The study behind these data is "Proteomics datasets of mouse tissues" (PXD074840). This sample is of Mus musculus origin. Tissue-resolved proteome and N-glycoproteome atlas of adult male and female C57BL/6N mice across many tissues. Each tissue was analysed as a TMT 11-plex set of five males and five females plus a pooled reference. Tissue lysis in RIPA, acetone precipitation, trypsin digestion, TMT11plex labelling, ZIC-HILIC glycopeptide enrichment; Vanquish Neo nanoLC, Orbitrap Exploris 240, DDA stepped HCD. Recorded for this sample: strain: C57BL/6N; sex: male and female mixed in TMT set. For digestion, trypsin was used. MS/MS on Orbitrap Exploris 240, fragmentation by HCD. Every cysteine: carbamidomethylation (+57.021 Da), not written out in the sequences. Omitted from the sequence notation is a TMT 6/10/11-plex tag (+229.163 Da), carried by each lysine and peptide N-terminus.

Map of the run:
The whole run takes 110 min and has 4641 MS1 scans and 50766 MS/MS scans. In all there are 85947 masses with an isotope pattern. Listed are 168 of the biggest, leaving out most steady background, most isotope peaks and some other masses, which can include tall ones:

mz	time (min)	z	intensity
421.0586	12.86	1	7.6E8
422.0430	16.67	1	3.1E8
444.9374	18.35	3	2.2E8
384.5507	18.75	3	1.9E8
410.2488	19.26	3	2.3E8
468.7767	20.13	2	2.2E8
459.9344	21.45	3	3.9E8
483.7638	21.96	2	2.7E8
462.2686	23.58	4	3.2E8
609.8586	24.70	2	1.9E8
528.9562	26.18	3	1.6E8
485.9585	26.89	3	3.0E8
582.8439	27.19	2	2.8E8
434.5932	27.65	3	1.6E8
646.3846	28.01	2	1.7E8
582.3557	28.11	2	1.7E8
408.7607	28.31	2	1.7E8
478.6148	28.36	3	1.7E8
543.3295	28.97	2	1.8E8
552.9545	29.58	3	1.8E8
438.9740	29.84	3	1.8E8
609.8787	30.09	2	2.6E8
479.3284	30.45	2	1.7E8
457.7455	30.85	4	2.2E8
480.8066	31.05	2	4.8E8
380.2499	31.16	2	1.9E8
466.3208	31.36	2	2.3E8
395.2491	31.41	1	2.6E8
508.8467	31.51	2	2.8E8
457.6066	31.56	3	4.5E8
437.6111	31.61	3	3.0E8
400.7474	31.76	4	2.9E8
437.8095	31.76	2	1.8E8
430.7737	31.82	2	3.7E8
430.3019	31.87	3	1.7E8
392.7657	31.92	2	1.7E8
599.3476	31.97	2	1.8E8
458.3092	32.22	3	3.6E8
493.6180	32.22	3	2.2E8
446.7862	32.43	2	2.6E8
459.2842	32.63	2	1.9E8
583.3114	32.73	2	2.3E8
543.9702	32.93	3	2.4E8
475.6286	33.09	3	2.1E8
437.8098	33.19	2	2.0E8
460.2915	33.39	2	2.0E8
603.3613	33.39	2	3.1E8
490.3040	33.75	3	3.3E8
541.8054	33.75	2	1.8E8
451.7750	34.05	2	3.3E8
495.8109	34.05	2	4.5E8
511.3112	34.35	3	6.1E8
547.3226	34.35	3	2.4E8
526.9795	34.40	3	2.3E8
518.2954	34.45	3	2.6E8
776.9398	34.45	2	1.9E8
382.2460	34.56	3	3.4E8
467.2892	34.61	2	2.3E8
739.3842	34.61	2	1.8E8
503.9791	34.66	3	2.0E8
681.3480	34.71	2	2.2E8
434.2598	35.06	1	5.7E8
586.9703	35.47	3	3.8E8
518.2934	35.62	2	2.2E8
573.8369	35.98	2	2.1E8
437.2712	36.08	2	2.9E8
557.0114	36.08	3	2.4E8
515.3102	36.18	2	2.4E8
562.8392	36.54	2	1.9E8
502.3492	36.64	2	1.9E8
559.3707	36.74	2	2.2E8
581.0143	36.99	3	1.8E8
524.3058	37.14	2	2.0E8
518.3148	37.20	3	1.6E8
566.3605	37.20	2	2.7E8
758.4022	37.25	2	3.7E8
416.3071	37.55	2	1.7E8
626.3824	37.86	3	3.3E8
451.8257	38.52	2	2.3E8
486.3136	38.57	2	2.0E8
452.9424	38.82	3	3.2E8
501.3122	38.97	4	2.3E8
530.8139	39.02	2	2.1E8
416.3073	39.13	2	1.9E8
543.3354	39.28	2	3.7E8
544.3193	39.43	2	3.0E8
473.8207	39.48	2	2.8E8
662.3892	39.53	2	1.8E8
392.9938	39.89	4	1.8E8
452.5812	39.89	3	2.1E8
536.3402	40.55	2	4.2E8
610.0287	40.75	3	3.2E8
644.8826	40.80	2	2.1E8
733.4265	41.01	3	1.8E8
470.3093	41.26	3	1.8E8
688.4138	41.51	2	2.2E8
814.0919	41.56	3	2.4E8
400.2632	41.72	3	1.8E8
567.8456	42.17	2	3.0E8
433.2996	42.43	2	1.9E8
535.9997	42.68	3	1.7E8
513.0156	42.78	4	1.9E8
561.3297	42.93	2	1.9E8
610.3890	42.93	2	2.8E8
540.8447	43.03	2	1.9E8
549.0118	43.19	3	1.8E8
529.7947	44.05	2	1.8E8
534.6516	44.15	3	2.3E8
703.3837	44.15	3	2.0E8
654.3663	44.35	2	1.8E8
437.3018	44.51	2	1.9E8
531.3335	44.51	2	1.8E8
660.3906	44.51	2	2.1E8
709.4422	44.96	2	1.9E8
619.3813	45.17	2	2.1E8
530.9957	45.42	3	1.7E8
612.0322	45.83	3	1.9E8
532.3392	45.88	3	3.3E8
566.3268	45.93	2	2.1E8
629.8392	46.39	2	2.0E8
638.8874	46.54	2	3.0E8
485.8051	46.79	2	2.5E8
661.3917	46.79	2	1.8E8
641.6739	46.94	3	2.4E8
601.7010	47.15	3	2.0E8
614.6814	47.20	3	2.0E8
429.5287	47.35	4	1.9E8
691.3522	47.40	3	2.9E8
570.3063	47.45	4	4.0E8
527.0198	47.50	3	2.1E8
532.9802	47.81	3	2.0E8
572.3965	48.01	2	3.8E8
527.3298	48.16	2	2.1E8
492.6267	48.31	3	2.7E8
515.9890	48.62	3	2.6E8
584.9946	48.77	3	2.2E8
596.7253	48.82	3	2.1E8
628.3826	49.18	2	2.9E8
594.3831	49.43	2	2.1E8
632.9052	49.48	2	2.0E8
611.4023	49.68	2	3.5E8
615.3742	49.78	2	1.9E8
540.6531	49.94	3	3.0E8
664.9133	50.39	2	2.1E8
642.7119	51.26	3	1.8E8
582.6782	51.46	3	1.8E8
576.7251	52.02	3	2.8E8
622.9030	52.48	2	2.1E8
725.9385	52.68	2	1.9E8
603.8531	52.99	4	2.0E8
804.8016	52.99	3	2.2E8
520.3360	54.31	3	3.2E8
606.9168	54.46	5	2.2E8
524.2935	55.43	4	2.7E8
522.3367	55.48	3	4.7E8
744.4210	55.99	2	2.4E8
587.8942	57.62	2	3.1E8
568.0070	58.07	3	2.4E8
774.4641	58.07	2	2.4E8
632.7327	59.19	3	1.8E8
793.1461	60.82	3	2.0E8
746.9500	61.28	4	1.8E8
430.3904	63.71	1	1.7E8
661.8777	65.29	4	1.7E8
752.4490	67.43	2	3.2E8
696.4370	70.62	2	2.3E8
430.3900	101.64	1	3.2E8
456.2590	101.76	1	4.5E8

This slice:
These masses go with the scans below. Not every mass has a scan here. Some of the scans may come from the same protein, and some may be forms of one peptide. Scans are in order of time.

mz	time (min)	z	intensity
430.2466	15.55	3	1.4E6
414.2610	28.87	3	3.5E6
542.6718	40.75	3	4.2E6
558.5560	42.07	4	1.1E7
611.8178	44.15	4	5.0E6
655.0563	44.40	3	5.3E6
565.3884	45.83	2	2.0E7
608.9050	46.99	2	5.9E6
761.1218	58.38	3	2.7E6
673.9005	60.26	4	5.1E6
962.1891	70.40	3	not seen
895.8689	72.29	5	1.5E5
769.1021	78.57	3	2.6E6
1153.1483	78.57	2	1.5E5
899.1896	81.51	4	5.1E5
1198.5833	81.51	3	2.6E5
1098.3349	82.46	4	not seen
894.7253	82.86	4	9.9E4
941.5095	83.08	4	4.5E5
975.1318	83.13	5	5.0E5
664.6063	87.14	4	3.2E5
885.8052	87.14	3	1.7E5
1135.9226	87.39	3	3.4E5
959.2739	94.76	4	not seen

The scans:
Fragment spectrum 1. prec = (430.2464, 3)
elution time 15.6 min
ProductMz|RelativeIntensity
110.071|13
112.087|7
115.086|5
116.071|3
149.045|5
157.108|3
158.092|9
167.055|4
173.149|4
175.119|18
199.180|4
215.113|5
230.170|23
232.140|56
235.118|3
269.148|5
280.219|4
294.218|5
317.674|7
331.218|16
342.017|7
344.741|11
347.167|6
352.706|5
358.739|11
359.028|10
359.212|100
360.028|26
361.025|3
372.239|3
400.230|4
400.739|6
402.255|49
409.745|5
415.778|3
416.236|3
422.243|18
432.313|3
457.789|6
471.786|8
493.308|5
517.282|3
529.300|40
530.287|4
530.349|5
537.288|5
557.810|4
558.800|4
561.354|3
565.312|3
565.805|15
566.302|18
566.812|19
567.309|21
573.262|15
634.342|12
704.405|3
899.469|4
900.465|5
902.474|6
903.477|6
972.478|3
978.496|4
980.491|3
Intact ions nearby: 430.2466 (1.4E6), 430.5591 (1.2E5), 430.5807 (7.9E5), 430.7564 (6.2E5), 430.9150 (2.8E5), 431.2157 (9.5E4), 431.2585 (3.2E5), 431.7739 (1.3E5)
Fragment ions: 112.09 (imm(R-NH3)) | 157.11 (y1-H2O) | 158.09 (y1-NH3) | 175.12 (y1) | 215.11 (y2-NH3) | 230.17 (tag ion) | 232.14 (y2) | 294.22 (b1^2) | 347.17 (y3) | 358.74 (b2^2) | 471.79 (b4^2) | 529.30 (b5^2) | 557.81 (b6^2) | 573.26 (y5)
Top hit: KEPEDGR
Reliability: 99%
Protein: Bleomycin hydrolase (Blmh, Q8R016)

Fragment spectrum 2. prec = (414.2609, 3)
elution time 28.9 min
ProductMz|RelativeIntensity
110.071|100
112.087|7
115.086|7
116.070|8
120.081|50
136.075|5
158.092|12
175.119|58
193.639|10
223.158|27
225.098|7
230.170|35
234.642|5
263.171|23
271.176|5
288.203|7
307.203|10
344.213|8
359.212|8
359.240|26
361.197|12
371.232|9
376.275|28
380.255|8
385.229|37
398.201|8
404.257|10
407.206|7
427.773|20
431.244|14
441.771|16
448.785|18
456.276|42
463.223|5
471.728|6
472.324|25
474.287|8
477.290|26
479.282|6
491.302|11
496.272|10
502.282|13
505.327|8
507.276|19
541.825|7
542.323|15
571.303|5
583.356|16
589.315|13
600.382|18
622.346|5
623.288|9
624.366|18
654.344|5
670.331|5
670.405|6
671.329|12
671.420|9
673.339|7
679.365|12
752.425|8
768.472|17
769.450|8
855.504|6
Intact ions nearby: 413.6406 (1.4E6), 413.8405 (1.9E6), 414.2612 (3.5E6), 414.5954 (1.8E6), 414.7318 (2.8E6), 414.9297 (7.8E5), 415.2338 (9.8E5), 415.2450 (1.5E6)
Fragment ions: 112.09 (imm(R-NH3)) | 158.09 (y1-NH3) | 175.12 (y1) | 193.64 (b1^2) | 230.17 (tag ion) | 271.18 (y2-NH3) | 288.20 (y2) | 359.24 (y3) | 385.23 (b5^2) | 441.77 (b6^2) | 456.28 (b2-NH3) | 472.32 (y4) | 477.29 (b7^2) | 583.36 (y5-NH3) | 600.38 (y5) | 624.37 (b4-NH3) | 671.42 (y6) | 752.43 (b5-NH3) | 768.47 (y7) | 769.45 (b5) | 855.50 (y8)
Top hit: RSPAQIALR
Reliability: 99%
Protein: Aldo-keto reductase family 1, member C19 (Akr1c19, G3X9Y6)

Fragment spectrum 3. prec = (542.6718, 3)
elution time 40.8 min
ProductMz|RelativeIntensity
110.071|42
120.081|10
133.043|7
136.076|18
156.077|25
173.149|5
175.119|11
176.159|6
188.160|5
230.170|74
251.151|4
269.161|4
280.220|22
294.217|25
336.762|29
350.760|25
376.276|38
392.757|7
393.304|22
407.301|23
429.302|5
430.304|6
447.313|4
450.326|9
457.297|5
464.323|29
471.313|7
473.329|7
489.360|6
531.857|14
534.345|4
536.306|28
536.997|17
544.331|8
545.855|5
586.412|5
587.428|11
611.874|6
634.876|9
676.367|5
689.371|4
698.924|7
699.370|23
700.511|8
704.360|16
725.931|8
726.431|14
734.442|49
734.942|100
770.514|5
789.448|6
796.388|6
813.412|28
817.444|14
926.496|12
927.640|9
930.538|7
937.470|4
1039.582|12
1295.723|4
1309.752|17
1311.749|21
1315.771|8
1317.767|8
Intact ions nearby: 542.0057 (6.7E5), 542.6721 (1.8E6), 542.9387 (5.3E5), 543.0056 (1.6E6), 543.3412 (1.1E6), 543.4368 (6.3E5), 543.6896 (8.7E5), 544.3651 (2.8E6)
Fragment ions: 133.04 (imm(C(cam))) | 136.08 (imm(Y)) | 230.17 (tag ion) | 294.22 (b1^2) | 350.76 (b2^2) | 376.28 (y1) | 407.30 (b3^2) | 464.32 (b4^2) | 536.31 (y2) | 537.00 (p-NH3^3) | 545.86 (b5^2) | 587.43 (b1) | 699.37 (y3) | 700.51 (b2) | 796.39 (y4-NH3) | 813.41 (y4) | 926.50 (y5) | 927.64 (b4) | 1039.58 (y6)
Top hit: KLLNYCK
Reliability: 99%
Protein: Aldo-keto reductase family 1, member C19 (Akr1c19, G3X9Y6)

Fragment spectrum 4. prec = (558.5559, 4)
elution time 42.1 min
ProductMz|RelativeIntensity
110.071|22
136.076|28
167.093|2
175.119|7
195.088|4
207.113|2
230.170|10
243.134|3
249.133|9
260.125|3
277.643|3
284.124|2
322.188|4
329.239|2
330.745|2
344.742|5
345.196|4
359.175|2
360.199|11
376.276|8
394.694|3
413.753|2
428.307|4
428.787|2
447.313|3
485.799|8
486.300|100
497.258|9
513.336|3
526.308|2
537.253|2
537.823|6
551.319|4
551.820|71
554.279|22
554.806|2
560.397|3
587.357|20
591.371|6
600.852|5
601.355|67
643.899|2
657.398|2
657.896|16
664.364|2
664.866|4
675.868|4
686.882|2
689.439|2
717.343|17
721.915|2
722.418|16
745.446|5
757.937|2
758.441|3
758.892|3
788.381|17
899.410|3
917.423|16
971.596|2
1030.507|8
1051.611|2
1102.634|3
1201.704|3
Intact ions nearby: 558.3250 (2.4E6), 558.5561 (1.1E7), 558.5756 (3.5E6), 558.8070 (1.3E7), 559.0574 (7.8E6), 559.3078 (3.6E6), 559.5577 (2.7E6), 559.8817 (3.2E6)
Fragment ions: 110.07 (imm(H)) | 136.08 (imm(Y)) | 167.09 (internal GH-CO) | 175.12 (y1) | 195.09 (internal GH) | 230.17 (tag ion) | 243.13 (internal IE) | 249.13 (y4^2) | 277.64 (y5^2) | 284.12 (internal PAD) | 344.74 (b2^2) | 359.18 (y6^2) | 360.20 (y3) | 394.69 (y7^2) | 428.79 (b4^2) | 486.30 (b5^2) | 497.26 (y4) | 537.25 (y5-NH3) | 551.82 (b6^2) | 554.28 (y5) | 601.36 (b7^2) | 657.90 (b8^2) | 717.34 (y6) | 722.42 (b9^2) | 757.94 (b10^2) | 758.44 (b10^2 isotope) | 788.38 (y7) | 899.41 (y8-H2O) | 917.42 (y8) | 971.60 (b5) | 1030.51 (y9) | 1102.63 (b6) | 1201.70 (b7)
Top hit: TKPADMVIEAYGHGQR
Reliability: 99%
Protein: Pyridoxal phosphate homeostasis protein (Plpbp, Q9Z2Y8)
Another precursor seems to contribute: VVYPGLPSHPQHELAK, charge 4, m/z 558.32; its peaks: 376.28 (y1) | 428.31 (b2) | 447.31 (y2) | 560.40 (y3) | 591.37 (b3) | 689.44 (y4) | 745.45 (b5) | 1051.61 (y7)

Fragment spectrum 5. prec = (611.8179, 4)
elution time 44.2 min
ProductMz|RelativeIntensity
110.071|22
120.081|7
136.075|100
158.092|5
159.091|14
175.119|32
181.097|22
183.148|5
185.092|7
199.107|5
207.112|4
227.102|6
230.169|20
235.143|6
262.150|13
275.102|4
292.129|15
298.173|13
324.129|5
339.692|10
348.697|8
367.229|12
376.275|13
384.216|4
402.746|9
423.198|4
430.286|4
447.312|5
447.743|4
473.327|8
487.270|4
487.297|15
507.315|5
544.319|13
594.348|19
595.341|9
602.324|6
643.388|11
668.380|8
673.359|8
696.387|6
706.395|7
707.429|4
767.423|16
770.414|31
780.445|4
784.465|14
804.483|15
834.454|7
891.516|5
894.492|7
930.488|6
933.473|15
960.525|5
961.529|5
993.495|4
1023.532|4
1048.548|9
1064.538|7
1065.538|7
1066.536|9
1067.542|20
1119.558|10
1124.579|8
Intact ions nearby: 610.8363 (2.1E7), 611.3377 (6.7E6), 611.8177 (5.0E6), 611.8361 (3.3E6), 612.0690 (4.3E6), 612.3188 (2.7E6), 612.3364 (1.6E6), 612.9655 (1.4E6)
Fragment ions: 110.07 (imm(H)) | 136.08 (imm(Y)) | 158.09 (y1-NH3) | 175.12 (y1) | 230.17 (tag ion) | 292.13 (internal YQ) | 298.17 (b3^2) | 339.69 (b4-H2O^2) | 348.70 (b4^2) | 367.23 (b1) | 384.22 (b5^2) | 447.74 (y8^2) | 487.30 (y4) | 544.32 (y5) | 595.34 (b3) | 643.39 (y6) | 696.39 (b4) | 767.42 (b5) | 780.45 (y7) | 894.49 (y8) | 930.49 (b6) | 1023.53 (y9) | 1124.58 (y10)
Top hit: HIDTAYVYQTENHVGQAIR
Reliability: 99%
Protein: Aldo-keto reductase family 1, member C19 (Akr1c19, G3X9Y6)

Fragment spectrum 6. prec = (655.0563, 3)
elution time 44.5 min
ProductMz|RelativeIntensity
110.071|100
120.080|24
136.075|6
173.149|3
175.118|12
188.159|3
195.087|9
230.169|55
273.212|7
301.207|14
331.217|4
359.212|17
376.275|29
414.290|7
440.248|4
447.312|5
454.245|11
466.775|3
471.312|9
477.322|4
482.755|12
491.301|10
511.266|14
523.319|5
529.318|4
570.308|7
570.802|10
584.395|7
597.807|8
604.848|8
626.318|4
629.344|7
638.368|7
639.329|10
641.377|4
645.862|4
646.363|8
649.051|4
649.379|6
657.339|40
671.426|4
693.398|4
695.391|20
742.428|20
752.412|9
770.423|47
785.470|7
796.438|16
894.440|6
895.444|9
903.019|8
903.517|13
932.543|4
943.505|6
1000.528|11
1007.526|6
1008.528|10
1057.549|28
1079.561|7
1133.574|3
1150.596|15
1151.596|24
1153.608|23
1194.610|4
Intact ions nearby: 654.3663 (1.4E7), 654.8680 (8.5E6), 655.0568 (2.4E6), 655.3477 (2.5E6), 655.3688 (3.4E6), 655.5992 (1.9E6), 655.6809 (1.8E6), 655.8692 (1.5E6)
Fragment ions: 230.17 (tag ion) | 376.28 (y1) | 414.29 (b2) | 529.32 (b3) | 649.05 (p-H2O^3) | 649.38 (p-NH3^3)
Top hit: LADKVNSSWQK
Reliability: 90%
Protein: Pyridoxal phosphate homeostasis protein (Plpbp, Q9Z2Y8)
Another precursor seems to contribute: EPNSLHGGFTGFDK, charge 3, m/z 655.35; its peaks: 491.30 (y2) | 570.31 (b3) | 638.37 (y3) | 657.34 (b4) | 695.39 (y4) | 770.42 (b5) | 796.44 (y5) | 943.51 (y6) | 1000.53 (y7) | 1057.55 (y8) | 1194.61 (y9)

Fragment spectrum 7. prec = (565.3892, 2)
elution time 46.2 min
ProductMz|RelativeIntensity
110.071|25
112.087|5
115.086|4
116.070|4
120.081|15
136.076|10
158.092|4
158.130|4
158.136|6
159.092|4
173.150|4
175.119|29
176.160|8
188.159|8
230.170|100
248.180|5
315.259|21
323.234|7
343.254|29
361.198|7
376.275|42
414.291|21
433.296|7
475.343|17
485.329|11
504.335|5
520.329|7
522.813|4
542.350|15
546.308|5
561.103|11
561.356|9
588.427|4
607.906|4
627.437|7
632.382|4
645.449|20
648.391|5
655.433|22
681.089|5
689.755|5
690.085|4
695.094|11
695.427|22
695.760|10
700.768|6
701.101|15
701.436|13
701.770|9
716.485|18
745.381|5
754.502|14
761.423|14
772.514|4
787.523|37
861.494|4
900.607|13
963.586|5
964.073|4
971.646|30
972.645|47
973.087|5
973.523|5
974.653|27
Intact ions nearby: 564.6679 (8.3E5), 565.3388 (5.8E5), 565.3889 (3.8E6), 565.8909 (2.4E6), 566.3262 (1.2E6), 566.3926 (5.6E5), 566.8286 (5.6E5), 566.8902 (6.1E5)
Fragment ions: 230.17 (tag ion) | 315.26 (a1) | 343.25 (b1) | 376.28 (y1) | 414.29 (b2) | 475.34 (y2) | 485.33 (b3) | 542.35 (b4) | 588.43 (y3) | 627.44 (y4-H2O) | 645.45 (y4) | 655.43 (b5) | 716.49 (y5) | 754.50 (b6) | 787.52 (y6)
Top hit: IAAGLVK
Reliability: 99%
Protein: Aldo-keto reductase family 1, member C19 (Akr1c19, G3X9Y6)

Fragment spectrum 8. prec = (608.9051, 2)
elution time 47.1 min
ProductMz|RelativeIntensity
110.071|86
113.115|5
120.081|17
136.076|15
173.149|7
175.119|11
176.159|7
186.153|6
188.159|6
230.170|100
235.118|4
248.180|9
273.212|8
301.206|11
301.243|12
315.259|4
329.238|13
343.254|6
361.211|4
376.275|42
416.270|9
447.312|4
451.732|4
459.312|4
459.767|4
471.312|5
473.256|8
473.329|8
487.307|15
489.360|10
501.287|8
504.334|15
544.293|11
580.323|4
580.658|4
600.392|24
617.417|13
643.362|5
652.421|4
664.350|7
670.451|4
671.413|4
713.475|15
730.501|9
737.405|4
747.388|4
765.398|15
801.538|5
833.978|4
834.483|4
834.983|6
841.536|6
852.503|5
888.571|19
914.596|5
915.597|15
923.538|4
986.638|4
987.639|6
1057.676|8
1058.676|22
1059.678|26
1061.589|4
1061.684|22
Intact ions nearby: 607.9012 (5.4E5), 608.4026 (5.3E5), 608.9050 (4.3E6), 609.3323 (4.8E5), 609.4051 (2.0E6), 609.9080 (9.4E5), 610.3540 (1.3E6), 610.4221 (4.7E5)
Fragment ions: 230.17 (tag ion) | 301.24 (a1) | 329.24 (b1) | 376.28 (y1) | 416.27 (b2) | 459.31 (a3) | 487.31 (b3) | 504.33 (y2) | 600.39 (b4) | 617.42 (y3) | 713.48 (b5) | 730.50 (y4) | 801.54 (y5) | 841.54 (b6) | 888.57 (y6)
Top hit: VSALIQK
Reliability: 99%
Protein: Bleomycin hydrolase (Blmh, Q8R016)

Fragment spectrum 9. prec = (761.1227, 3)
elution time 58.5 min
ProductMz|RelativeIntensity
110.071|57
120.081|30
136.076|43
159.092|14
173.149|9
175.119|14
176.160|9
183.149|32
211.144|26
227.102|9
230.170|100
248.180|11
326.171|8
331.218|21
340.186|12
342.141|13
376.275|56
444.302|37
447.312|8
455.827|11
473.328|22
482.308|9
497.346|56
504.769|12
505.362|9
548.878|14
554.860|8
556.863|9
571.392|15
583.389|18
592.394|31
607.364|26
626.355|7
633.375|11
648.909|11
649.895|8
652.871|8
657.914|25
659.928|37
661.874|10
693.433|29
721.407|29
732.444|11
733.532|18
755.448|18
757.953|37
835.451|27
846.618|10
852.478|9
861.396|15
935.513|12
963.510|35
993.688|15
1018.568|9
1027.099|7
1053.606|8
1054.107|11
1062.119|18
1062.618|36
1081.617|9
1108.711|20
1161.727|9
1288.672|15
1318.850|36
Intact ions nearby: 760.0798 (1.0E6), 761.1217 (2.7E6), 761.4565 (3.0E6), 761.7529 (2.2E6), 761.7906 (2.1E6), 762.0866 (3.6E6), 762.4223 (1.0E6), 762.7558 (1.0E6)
Fragment ions: 120.08 (imm(F)) | 136.08 (imm(Y)) | 183.15 (internal PI-CO) | 211.14 (internal PI) | 230.17 (tag ion) | 326.17 (internal PID) | 331.22 (b1) | 376.28 (y1) | 444.30 (b2) | 497.35 (y4^2) | 554.86 (y5^2) | 607.36 (b3) | 659.93 (y7^2) | 721.41 (b4) | 733.53 (y2) | 755.45 (p-NH3^3) | 835.45 (b5) | 846.62 (y3) | 935.51 (a6) | 963.51 (b6) | 993.69 (y4) | 1108.71 (y5) | 1288.67 (b9) | 1318.85 (y7)
Top hit: TLYNNQPIDFLKK
Reliability: 99%
Protein: Bleomycin hydrolase (Blmh, Q8R016)

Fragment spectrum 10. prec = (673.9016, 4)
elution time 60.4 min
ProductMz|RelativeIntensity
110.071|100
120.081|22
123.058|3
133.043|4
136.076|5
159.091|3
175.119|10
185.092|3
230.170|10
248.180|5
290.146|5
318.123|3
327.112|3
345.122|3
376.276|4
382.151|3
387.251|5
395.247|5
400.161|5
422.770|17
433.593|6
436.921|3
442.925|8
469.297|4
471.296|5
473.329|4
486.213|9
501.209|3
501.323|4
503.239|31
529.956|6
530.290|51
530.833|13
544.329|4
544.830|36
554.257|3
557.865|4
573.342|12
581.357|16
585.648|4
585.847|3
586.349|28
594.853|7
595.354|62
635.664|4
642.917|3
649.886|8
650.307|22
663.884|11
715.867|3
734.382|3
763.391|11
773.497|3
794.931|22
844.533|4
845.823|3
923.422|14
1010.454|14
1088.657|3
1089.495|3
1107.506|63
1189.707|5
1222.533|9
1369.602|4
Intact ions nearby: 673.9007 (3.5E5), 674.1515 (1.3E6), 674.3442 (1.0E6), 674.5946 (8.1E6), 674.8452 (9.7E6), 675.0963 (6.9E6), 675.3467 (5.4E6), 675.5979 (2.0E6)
Fragment ions: 133.04 (imm(C(cam))) | 136.08 (imm(Y)) | 230.17 (tag ion) | 376.28 (y1) | 395.25 (b3^2) | 473.33 (y2) | 501.32 (b5^2) | 557.87 (b6^2) | 594.85 (y17^4) | 642.92 (b8^2)
Top hit: SKDIVLVAYCALGSQRPK
Reliability: 90%
Protein: Aldo-keto reductase family 1, member C19 (Akr1c19, G3X9Y6)
Another precursor seems to contribute: GKEAPFTHFDPSCLFPACR, charge 4, m/z 674.60; its peaks: 175.12 (y1) | 503.24 (y4) | 650.31 (y5) | 763.39 (y6) | 773.50 (b3) | 844.53 (b4) | 923.42 (y7) | 1010.45 (y8) | 1088.66 (b6) | 1107.51 (y9) | 1222.53 (y10) | 1369.60 (y11)

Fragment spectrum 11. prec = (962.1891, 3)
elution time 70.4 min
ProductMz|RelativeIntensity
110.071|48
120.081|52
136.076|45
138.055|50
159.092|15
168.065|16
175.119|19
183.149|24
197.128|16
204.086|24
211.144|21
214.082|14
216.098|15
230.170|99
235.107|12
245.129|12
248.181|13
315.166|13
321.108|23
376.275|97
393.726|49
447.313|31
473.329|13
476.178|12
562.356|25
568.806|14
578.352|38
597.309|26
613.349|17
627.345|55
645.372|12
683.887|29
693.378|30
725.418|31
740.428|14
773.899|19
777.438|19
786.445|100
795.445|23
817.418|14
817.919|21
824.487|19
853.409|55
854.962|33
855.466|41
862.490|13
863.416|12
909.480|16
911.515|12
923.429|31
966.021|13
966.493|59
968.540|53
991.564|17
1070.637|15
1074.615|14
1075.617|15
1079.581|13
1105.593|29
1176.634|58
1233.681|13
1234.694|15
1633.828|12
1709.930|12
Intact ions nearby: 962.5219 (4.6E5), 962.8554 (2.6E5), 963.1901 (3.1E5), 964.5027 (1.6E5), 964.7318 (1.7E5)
Fragment ions: 159.09 (imm(W)) | 230.17 (tag ion) | 376.28 (y1) | 393.73 (b4^2) | 447.31 (y2) | 568.81 (b8-H2O^2) | 578.35 (y3) | 627.35 (b9^2) | 683.89 (b10^2) | 693.38 (y4) | 740.43 (b11^2) | 786.45 (b4) | 853.41 (y5) | 854.96 (b13^2) | 855.47 (b13^2 isotope) | 966.49 (y6) | 1079.58 (y7) | 1176.63 (y8)
Top hit: RWVDPSSPVLLNDPILCDMAK
Reliability: 99%
Protein: Aldo-keto reductase family 1, member C19 (Akr1c19, G3X9Y6)

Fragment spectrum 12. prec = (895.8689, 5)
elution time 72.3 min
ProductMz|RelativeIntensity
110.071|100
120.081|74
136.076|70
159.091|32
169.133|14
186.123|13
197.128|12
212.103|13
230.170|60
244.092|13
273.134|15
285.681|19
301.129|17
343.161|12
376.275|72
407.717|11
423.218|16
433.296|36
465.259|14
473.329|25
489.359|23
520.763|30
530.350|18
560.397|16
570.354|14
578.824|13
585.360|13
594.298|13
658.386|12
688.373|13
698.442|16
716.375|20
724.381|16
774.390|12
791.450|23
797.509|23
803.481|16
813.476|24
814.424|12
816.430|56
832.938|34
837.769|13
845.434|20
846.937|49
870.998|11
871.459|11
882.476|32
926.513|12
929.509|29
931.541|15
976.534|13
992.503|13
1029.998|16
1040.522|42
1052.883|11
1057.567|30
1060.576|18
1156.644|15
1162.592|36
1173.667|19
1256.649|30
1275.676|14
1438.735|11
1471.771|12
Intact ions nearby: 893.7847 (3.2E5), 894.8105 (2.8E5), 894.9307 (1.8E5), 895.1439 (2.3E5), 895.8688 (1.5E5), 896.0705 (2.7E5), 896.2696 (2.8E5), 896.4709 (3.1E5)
Fragment ions: 110.07 (imm(H)) | 120.08 (imm(F)) | 136.08 (imm(Y)) | 169.13 (internal PV-CO) | 197.13 (internal PV) | 230.17 (tag ion) | 273.13 (internal HY-CO) | 285.68 (y3^2) | 301.13 (internal HY) | 376.28 (y1) | 407.72 (y5^2) | 433.30 (y2) | 520.76 (y7^2) | 570.35 (y3) | 585.36 (b3) | 594.30 (y8^2) | 698.44 (b4) | 814.42 (y5) | 837.77 (y18^3) | 926.51 (b19^3) | 976.53 (b6) | 1040.52 (y7) | 1162.59 (b8) | 1275.68 (b9) | 1438.74 (b10)
Top hit: NLQLDYADLYLIHYPVQMKPGEDLFPEDEHGK
Reliability: 90%
Protein: Aldo-keto reductase family 1, member C19 (Akr1c19, G3X9Y6)

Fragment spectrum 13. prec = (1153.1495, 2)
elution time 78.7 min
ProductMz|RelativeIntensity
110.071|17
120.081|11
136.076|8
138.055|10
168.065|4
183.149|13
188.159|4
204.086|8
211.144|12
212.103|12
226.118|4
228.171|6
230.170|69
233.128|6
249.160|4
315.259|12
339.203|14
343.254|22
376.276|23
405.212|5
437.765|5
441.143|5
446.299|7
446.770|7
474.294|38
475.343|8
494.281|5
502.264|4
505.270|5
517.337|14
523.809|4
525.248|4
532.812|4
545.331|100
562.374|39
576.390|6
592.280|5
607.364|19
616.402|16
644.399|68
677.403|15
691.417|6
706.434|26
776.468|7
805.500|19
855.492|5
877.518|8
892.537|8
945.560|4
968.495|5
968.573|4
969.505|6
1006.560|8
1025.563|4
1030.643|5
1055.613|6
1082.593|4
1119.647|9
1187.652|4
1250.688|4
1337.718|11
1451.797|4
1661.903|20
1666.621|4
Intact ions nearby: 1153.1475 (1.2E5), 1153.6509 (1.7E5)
Fragment ions: 212.10 (internal PN) | 230.17 (tag ion) | 315.26 (a1) | 343.25 (b1) | 376.28 (y1) | 446.30 (a2) | 474.29 (b2) | 475.34 (y2) | 517.34 (a3) | 545.33 (b3) | 562.37 (y3) | 616.40 (a4) | 644.40 (b4) | 677.40 (y4) | 776.47 (y5) | 855.49 (b6) | 877.52 (y6) | 968.57 (b7) | 1006.56 (y7) | 1055.61 (b8) | 1119.65 (y8) | 1250.69 (y9) | 1337.72 (y10) | 1661.90 (y13)
Top hit: LMAVPNLSMLETVDSVK
Reliability: 99%
Protein: Pyridoxal phosphate homeostasis protein (Plpbp, Q9Z2Y8)

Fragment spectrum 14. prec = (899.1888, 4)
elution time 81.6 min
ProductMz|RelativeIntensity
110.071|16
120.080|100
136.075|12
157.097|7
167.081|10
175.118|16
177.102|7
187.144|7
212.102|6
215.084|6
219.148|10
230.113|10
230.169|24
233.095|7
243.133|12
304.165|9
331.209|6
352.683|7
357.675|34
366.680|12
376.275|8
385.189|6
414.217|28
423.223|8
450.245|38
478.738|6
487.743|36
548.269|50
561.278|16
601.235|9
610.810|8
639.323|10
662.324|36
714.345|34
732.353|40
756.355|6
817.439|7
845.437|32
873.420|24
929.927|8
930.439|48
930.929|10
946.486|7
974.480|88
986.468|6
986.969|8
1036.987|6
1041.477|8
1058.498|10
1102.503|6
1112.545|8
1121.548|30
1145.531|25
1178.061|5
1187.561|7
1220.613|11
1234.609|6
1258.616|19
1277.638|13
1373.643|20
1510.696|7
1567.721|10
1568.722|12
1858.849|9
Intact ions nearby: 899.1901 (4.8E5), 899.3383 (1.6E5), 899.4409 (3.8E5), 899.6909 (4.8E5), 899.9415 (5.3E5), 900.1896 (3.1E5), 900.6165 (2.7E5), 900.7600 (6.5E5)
Fragment ions: 110.07 (imm(H)) | 120.08 (imm(F)) | 157.10 (internal VG) | 175.12 (y1) | 212.10 (internal PN) | 215.08 (internal MT-H2O) | 230.17 (tag ion) | 233.10 (internal MT) | 243.13 (internal LE) | 304.17 (internal FVG) | 450.25 (y3) | 548.27 (b3) | 662.32 (y5) | 714.35 (b5-H2O) | 732.35 (b5) | 817.44 (a6) | 845.44 (b6) | 873.42 (y7) | 929.93 (y17^2) | 930.44 (y8) | 946.49 (a7) | 974.48 (b7) | 986.47 (y18^2) | 986.97 (y18^2 isotope) | 1036.99 (y19^2) | 1041.48 (y9-NH3) | 1058.50 (y9) | 1102.50 (y20^2) | 1121.55 (b8) | 1145.53 (y10) | 1187.56 (y22^2) | 1220.61 (b9) | 1258.62 (y11) | 1277.64 (b10) | 1373.64 (y12) | 1510.70 (y13) | 1567.72 (y14) | 1568.72 (y14 isotope) | 1858.85 (y17)
Top hit: ASCPSLEFVGLMTIGSFGHDLSQGPNPDFQR
Reliability: 99%
Protein: Pyridoxal phosphate homeostasis protein (Plpbp, Q9Z2Y8)

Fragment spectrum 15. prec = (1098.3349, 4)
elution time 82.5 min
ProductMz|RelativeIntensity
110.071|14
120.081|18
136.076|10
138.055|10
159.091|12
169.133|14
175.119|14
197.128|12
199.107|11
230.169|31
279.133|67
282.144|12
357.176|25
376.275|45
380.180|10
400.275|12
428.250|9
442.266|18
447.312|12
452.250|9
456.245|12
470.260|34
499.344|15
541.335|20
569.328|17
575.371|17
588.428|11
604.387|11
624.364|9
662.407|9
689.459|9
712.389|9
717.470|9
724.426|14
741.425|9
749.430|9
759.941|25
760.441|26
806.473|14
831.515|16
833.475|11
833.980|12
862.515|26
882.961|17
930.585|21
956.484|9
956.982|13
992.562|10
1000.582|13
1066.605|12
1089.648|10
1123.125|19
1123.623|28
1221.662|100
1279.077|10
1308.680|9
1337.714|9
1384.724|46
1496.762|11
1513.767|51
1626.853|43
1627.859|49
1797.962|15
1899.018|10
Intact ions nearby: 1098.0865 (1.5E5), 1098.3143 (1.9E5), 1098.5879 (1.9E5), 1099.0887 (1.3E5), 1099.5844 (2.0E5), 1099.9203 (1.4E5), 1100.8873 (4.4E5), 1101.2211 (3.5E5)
Fragment ions: 136.08 (imm(Y)) | 159.09 (imm(W)) | 230.17 (tag ion) | 376.28 (y1) | 604.39 (y3) | 717.47 (y4) | 831.52 (y5) | 930.59 (y6) | 1000.58 (b13^2) | 1123.13 (b15^2) | 1123.62 (b15^2 isotope) | 1308.68 (y21^2) | 1384.72 (b21-H2O^2)
Top hit: KEPEDGRLVQYLLMNPTNDGGQWDMLVNIVEK isolated at M+1
Reliability: 85%
Protein: Bleomycin hydrolase (Blmh, Q8R016)

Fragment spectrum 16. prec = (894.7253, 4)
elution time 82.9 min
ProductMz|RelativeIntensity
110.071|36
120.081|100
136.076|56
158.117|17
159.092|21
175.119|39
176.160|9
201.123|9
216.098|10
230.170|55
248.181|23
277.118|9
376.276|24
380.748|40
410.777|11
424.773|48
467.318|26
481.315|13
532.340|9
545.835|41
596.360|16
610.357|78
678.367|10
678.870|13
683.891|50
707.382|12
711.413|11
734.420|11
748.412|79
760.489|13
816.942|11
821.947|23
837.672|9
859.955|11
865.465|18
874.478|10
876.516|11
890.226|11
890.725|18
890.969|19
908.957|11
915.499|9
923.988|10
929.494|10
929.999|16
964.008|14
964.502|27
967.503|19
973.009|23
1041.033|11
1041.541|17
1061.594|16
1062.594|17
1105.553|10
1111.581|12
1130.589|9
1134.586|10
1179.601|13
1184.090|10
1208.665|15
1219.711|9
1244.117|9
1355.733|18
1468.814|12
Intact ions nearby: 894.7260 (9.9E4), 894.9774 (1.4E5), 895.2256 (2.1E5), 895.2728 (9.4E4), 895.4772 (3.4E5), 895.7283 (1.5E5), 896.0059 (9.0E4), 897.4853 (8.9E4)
Fragment ions: 120.08 (imm(F)) | 136.08 (imm(Y)) | 159.09 (imm(W)) | 175.12 (y1) | 216.10 (internal SQ) | 230.17 (tag ion) | 277.12 (internal EF) | 380.75 (y4^2) | 424.77 (b3^2) | 481.32 (b4^2) | 545.84 (b5^2) | 610.36 (b6^2) | 678.37 (y8^2) | 678.87 (y8^2 isotope) | 683.89 (b7^2) | 748.41 (b8^2) | 760.49 (y4) | 821.95 (b9^2) | 859.96 (y11^2) | 865.47 (b10^2) | 890.23 (p-H2O^4) | 923.99 (y12^2) | 929.49 (b11^2) | 930.00 (b11^2 isotope) | 964.01 (b12-H2O^2) | 964.50 (b12-NH3^2) | 967.50 (y13^2) | 973.01 (b12^2) | 1041.03 (y14^2) | 1041.54 (y14^2 isotope) | 1061.59 (y6) | 1062.59 (y6 isotope) | 1105.55 (y15^2) | 1134.59 (b21^3) | 1208.67 (y7) | 1219.71 (b6) | 1355.73 (y8) | 1468.81 (y9)
Top hit: KFNIEEFEFSQSYLFFWDKVER
Reliability: 99%
Protein: Bleomycin hydrolase (Blmh, Q8R016)

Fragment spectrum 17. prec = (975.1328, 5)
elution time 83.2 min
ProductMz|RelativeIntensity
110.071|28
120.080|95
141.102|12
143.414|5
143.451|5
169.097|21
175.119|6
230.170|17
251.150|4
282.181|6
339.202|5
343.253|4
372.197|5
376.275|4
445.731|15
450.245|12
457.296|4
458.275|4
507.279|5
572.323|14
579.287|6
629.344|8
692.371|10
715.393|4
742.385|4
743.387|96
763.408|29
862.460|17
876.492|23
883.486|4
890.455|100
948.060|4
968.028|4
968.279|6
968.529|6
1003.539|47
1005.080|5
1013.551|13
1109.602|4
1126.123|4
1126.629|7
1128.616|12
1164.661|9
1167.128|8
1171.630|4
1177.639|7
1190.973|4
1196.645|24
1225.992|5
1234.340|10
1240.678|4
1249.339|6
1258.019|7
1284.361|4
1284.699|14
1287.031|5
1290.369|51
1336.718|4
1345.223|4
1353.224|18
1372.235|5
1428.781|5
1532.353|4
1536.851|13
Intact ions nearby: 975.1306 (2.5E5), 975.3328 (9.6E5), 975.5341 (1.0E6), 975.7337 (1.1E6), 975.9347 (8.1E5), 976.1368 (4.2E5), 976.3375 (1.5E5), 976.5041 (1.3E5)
Fragment ions: 110.07 (imm(H)) | 120.08 (imm(F)) | 141.10 (internal PA-CO) | 169.10 (internal PA) | 175.12 (y1) | 230.17 (tag ion) | 251.15 (internal IH) | 282.18 (internal IPA) | 339.20 (internal PALG) | 343.25 (b1) | 450.25 (y4) | 457.30 (b2) | 507.28 (y9^2) | 572.32 (b3) | 579.29 (y5) | 629.34 (b4) | 692.37 (y6) | 715.39 (a5) | 743.39 (b5) | 763.41 (y7) | 862.46 (a6) | 876.49 (y8) | 890.46 (b6) | 1003.54 (b7) | 1013.55 (y9) | 1109.60 (y25^3) | 1126.12 (y18^2) | 1126.63 (y10) | 1128.62 (y26^3) | 1171.63 (b9) | 1177.64 (y27^3) | 1196.65 (y28^3) | 1234.34 (y29^3) | 1249.34 (b28^3) | 1258.02 (y30^3) | 1287.03 (b29^3) | 1290.37 (y31^3) | 1353.22 (y22^2) | 1536.85 (y14)
Top hit: LNDGNFIPALGFGTYKPEEVNENKPLEAIHLALEAGFR
Reliability: 99%
Protein: Aldo-keto reductase family 1, member C19 (Akr1c19, G3X9Y6)

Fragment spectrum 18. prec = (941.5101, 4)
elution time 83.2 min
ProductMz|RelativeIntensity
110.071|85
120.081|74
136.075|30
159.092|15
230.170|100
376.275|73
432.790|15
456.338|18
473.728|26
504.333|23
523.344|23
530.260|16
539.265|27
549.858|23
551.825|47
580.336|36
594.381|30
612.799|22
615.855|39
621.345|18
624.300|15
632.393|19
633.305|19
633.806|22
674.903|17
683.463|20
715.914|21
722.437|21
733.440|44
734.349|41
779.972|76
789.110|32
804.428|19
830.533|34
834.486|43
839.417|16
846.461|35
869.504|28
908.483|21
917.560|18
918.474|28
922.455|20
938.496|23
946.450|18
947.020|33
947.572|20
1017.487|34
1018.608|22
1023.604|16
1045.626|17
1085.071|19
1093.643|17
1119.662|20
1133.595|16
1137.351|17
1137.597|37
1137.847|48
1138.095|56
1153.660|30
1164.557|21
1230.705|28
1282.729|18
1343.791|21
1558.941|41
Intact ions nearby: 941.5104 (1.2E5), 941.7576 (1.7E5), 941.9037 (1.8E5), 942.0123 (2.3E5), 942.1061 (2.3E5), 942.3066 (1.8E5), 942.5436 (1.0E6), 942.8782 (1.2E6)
Fragment ions: 110.07 (imm(H)) | 120.08 (imm(F)) | 136.08 (imm(Y)) | 159.09 (imm(W)) | 230.17 (tag ion) | 376.28 (y1) | 432.79 (y3^2) | 530.26 (b7-H2O^2) | 539.27 (b7^2) | 612.80 (b8^2) | 621.35 (b3) | 674.90 (y8^2) | 722.44 (y9-H2O^2) | 734.35 (b10^2) | 779.97 (y10^2) | 839.42 (b5) | 922.46 (b6-H2O) | 1093.64 (y5) | 1558.94 (y10)
Top hit: DYLMSTHFWGPVANWGLPIAAINDMKK
Reliability: 90%
Protein: Mitochondrial pyruvate carrier 1 (Mpc1, P63030)

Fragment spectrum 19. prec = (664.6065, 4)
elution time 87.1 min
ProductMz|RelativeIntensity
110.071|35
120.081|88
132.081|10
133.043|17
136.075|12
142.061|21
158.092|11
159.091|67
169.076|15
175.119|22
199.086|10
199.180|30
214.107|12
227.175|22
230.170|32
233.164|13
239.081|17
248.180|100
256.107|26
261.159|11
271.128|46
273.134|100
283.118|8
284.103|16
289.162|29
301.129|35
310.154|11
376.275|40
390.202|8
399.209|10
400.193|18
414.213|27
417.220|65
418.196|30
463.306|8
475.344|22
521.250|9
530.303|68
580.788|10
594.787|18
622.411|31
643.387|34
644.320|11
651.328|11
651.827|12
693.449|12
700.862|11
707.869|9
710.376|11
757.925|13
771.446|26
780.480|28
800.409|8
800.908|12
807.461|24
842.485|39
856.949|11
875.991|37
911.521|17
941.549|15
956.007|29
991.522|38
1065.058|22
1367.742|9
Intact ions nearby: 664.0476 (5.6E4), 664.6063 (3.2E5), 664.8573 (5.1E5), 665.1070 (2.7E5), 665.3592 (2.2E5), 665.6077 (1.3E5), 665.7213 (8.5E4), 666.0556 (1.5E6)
Fragment ions: 110.07 (imm(H)) | 120.08 (imm(F)) | 133.04 (imm(C(cam))) | 158.09 (y1-NH3) | 159.09 (imm(W)) | 175.12 (y1) | 230.17 (tag ion) | 289.16 (y3) | 399.21 (y4-H2O) | 400.19 (y4-NH3) | 417.22 (y4) | 530.30 (y5) | 771.45 (y7) | 842.49 (y8) | 941.55 (y9)
Top hit: NWLLFACHVTNEVAQLIQGGR
Reliability: 90%
Protein: Mitochondrial pyruvate carrier 1 (Mpc1, P63030)

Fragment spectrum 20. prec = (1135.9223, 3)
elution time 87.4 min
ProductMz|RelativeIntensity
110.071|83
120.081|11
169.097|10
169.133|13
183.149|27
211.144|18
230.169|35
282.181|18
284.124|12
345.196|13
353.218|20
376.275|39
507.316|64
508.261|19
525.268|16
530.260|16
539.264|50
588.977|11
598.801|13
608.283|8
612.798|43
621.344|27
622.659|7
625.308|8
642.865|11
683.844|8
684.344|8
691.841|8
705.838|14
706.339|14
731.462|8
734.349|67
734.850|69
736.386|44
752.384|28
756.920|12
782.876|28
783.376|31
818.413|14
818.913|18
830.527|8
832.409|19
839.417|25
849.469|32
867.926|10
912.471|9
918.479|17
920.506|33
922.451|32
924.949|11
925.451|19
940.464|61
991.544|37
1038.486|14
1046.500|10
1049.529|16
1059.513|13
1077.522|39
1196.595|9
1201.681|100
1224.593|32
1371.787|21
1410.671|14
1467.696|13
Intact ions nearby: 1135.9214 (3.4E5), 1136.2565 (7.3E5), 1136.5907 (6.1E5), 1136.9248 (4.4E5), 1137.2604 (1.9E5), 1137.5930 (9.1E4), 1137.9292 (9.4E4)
Compared with scan 18, the neutral mass is about 357.27 Da lighter. Recurring here: that scan's b3, b5, b7^2, b8^2, b10^2 and y1. Shifted by that mass: scan 18's y5 to 736.39 (y4 here), y10 to 1201.68 (y9 here).
Fragment ions: 110.07 (imm(H)) | 120.08 (imm(F)) | 183.15 (internal LP-CO) | 211.14 (internal LP) | 230.17 (tag ion) | 282.18 (internal PIA) | 345.20 (b1) | 353.22 (internal PIAA) | 376.28 (y1) | 507.32 (y2) | 508.26 (b2) | 530.26 (b7-H2O^2) | 539.26 (b7^2) | 612.80 (b8^2) | 621.34 (b3) | 625.31 (internal PVANWG) | 705.84 (b9^2) | 706.34 (b9^2 isotope) | 734.35 (b10^2) | 734.85 (b10^2 isotope) | 736.39 (y4) | 752.38 (b4) | 782.88 (b11^2) | 783.38 (b11^2 isotope) | 832.41 (b12^2) | 839.42 (b5) | 849.47 (y5) | 867.93 (b13^2) | 912.47 (a6) | 920.51 (y6) | 922.45 (b6-H2O) | 924.95 (b14^2) | 925.45 (b14^2 isotope) | 940.46 (b6) | 991.54 (y7) | 1046.50 (b16^2) | 1049.53 (a7) | 1059.51 (b7-H2O) | 1077.52 (b7) | 1196.60 (a8) | 1201.68 (y9) | 1224.59 (b8) | 1371.79 (y11) | 1410.67 (b9) | 1467.70 (b10)
Top hit: DYLMSTHFWGPVANWGLPIAAINDMK
Reliability: 99%
Protein: Mitochondrial pyruvate carrier 1 (Mpc1, P63030)

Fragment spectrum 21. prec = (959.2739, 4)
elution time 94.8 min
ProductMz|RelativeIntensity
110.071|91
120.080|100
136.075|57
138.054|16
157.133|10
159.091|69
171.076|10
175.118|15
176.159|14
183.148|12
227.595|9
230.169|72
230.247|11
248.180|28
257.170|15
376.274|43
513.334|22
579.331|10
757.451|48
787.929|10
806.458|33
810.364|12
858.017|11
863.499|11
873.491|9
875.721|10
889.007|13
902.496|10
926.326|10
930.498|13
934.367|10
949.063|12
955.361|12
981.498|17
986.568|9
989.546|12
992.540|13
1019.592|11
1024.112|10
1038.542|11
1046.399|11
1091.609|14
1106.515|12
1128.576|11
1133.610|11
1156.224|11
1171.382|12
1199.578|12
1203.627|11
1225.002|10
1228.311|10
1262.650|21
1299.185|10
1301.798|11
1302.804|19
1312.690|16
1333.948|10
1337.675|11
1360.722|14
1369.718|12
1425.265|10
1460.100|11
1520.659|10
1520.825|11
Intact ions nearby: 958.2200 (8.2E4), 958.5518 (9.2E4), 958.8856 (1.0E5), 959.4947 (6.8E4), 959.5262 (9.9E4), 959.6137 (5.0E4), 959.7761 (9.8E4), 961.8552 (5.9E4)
Fragment ions: 110.07 (imm(H)) | 120.08 (imm(F)) | 136.08 (imm(Y)) | 159.09 (imm(W)) | 230.17 (tag ion) | 257.17 (y2^2) | 376.27 (y1) | 513.33 (y2) | 757.45 (y4) | 806.46 (b5) | 992.54 (b6) | 1091.61 (b7) | 1262.65 (b17^2) | 1425.27 (b20^2)
Top hit: VLNSYWVGEDSTYKFFEVILIDPFHK
Reliability: 90%
Protein: Large ribosomal subunit protein eL15 (Rpl15, Q9CZM2)

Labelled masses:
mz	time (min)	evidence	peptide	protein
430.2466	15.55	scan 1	KEPEDGR	Blmh
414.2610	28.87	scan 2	RSPAQIALR	Akr1c19
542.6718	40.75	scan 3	KLLNYCK	Akr1c19
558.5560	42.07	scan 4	TKPADMVIEAYGHGQR	Plpbp
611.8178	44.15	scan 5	HIDTAYVYQTENHVGQAIR	Akr1c19
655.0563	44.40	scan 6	LADKVNSSWQK	Plpbp
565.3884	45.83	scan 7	IAAGLVK	Akr1c19
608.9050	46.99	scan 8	VSALIQK	Blmh
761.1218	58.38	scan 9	TLYNNQPIDFLKK	Blmh
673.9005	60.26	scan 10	SKDIVLVAYCALGSQRPK	Akr1c19
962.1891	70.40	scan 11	RWVDPSSPVLLNDPILCDMAK	Akr1c19
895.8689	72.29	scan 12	NLQLDYADLYLIHYPVQMKPGEDLFPEDEHGK	Akr1c19
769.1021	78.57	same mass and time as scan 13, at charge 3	LMAVPNLSMLETVDSVK	Plpbp
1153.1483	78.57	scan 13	LMAVPNLSMLETVDSVK	Plpbp
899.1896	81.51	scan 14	ASCPSLEFVGLMTIGSFGHDLSQGPNPDFQR	Plpbp
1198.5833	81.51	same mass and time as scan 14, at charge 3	ASCPSLEFVGLMTIGSFGHDLSQGPNPDFQR	Plpbp
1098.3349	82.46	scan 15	KEPEDGRLVQYLLMNPTNDGGQWDMLVNIVEK isolated at M+1	Blmh
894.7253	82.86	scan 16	KFNIEEFEFSQSYLFFWDKVER	Blmh
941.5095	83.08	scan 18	DYLMSTHFWGPVANWGLPIAAINDMKK	Mpc1
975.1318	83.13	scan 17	LNDGNFIPALGFGTYKPEEVNENKPLEAIHLALEAGFR	Akr1c19
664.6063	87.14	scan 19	NWLLFACHVTNEVAQLIQGGR	Mpc1
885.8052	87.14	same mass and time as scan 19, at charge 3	NWLLFACHVTNEVAQLIQGGR	Mpc1
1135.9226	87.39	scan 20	DYLMSTHFWGPVANWGLPIAAINDMK	Mpc1
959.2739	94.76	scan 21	VLNSYWVGEDSTYKFFEVILIDPFHK	Rpl15

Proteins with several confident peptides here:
- Scans 1, 8, 9, 15 and 16: 5 peptides of Bleomycin hydrolase (Blmh, Q8R016). These scans cover residues 11-17, 89-110, 125-156 and 298-310 of its 455 residues.
- Scans 2, 3, 5, 7, 10, 11, 12 and 17: 8 peptides of Aldo-keto reductase family 1, member C19 (Akr1c19, G3X9Y6). These scans cover residues 10-66, 69-75, 105-136, 201-246 and 250-258 of its 323 residues.
- Scans 4, 6, 13 and 14: 4 peptides of Pyridoxal phosphate homeostasis protein (Plpbp, Q9Z2Y8). These scans cover residues 48-63, 105-132 and 170-200 of its 274 residues.
- Scans 18, 19 and 20: 3 peptides of Mitochondrial pyruvate carrier 1 (Mpc1, P63030). These scans cover residues 20-46 and 77-97 of its 109 residues.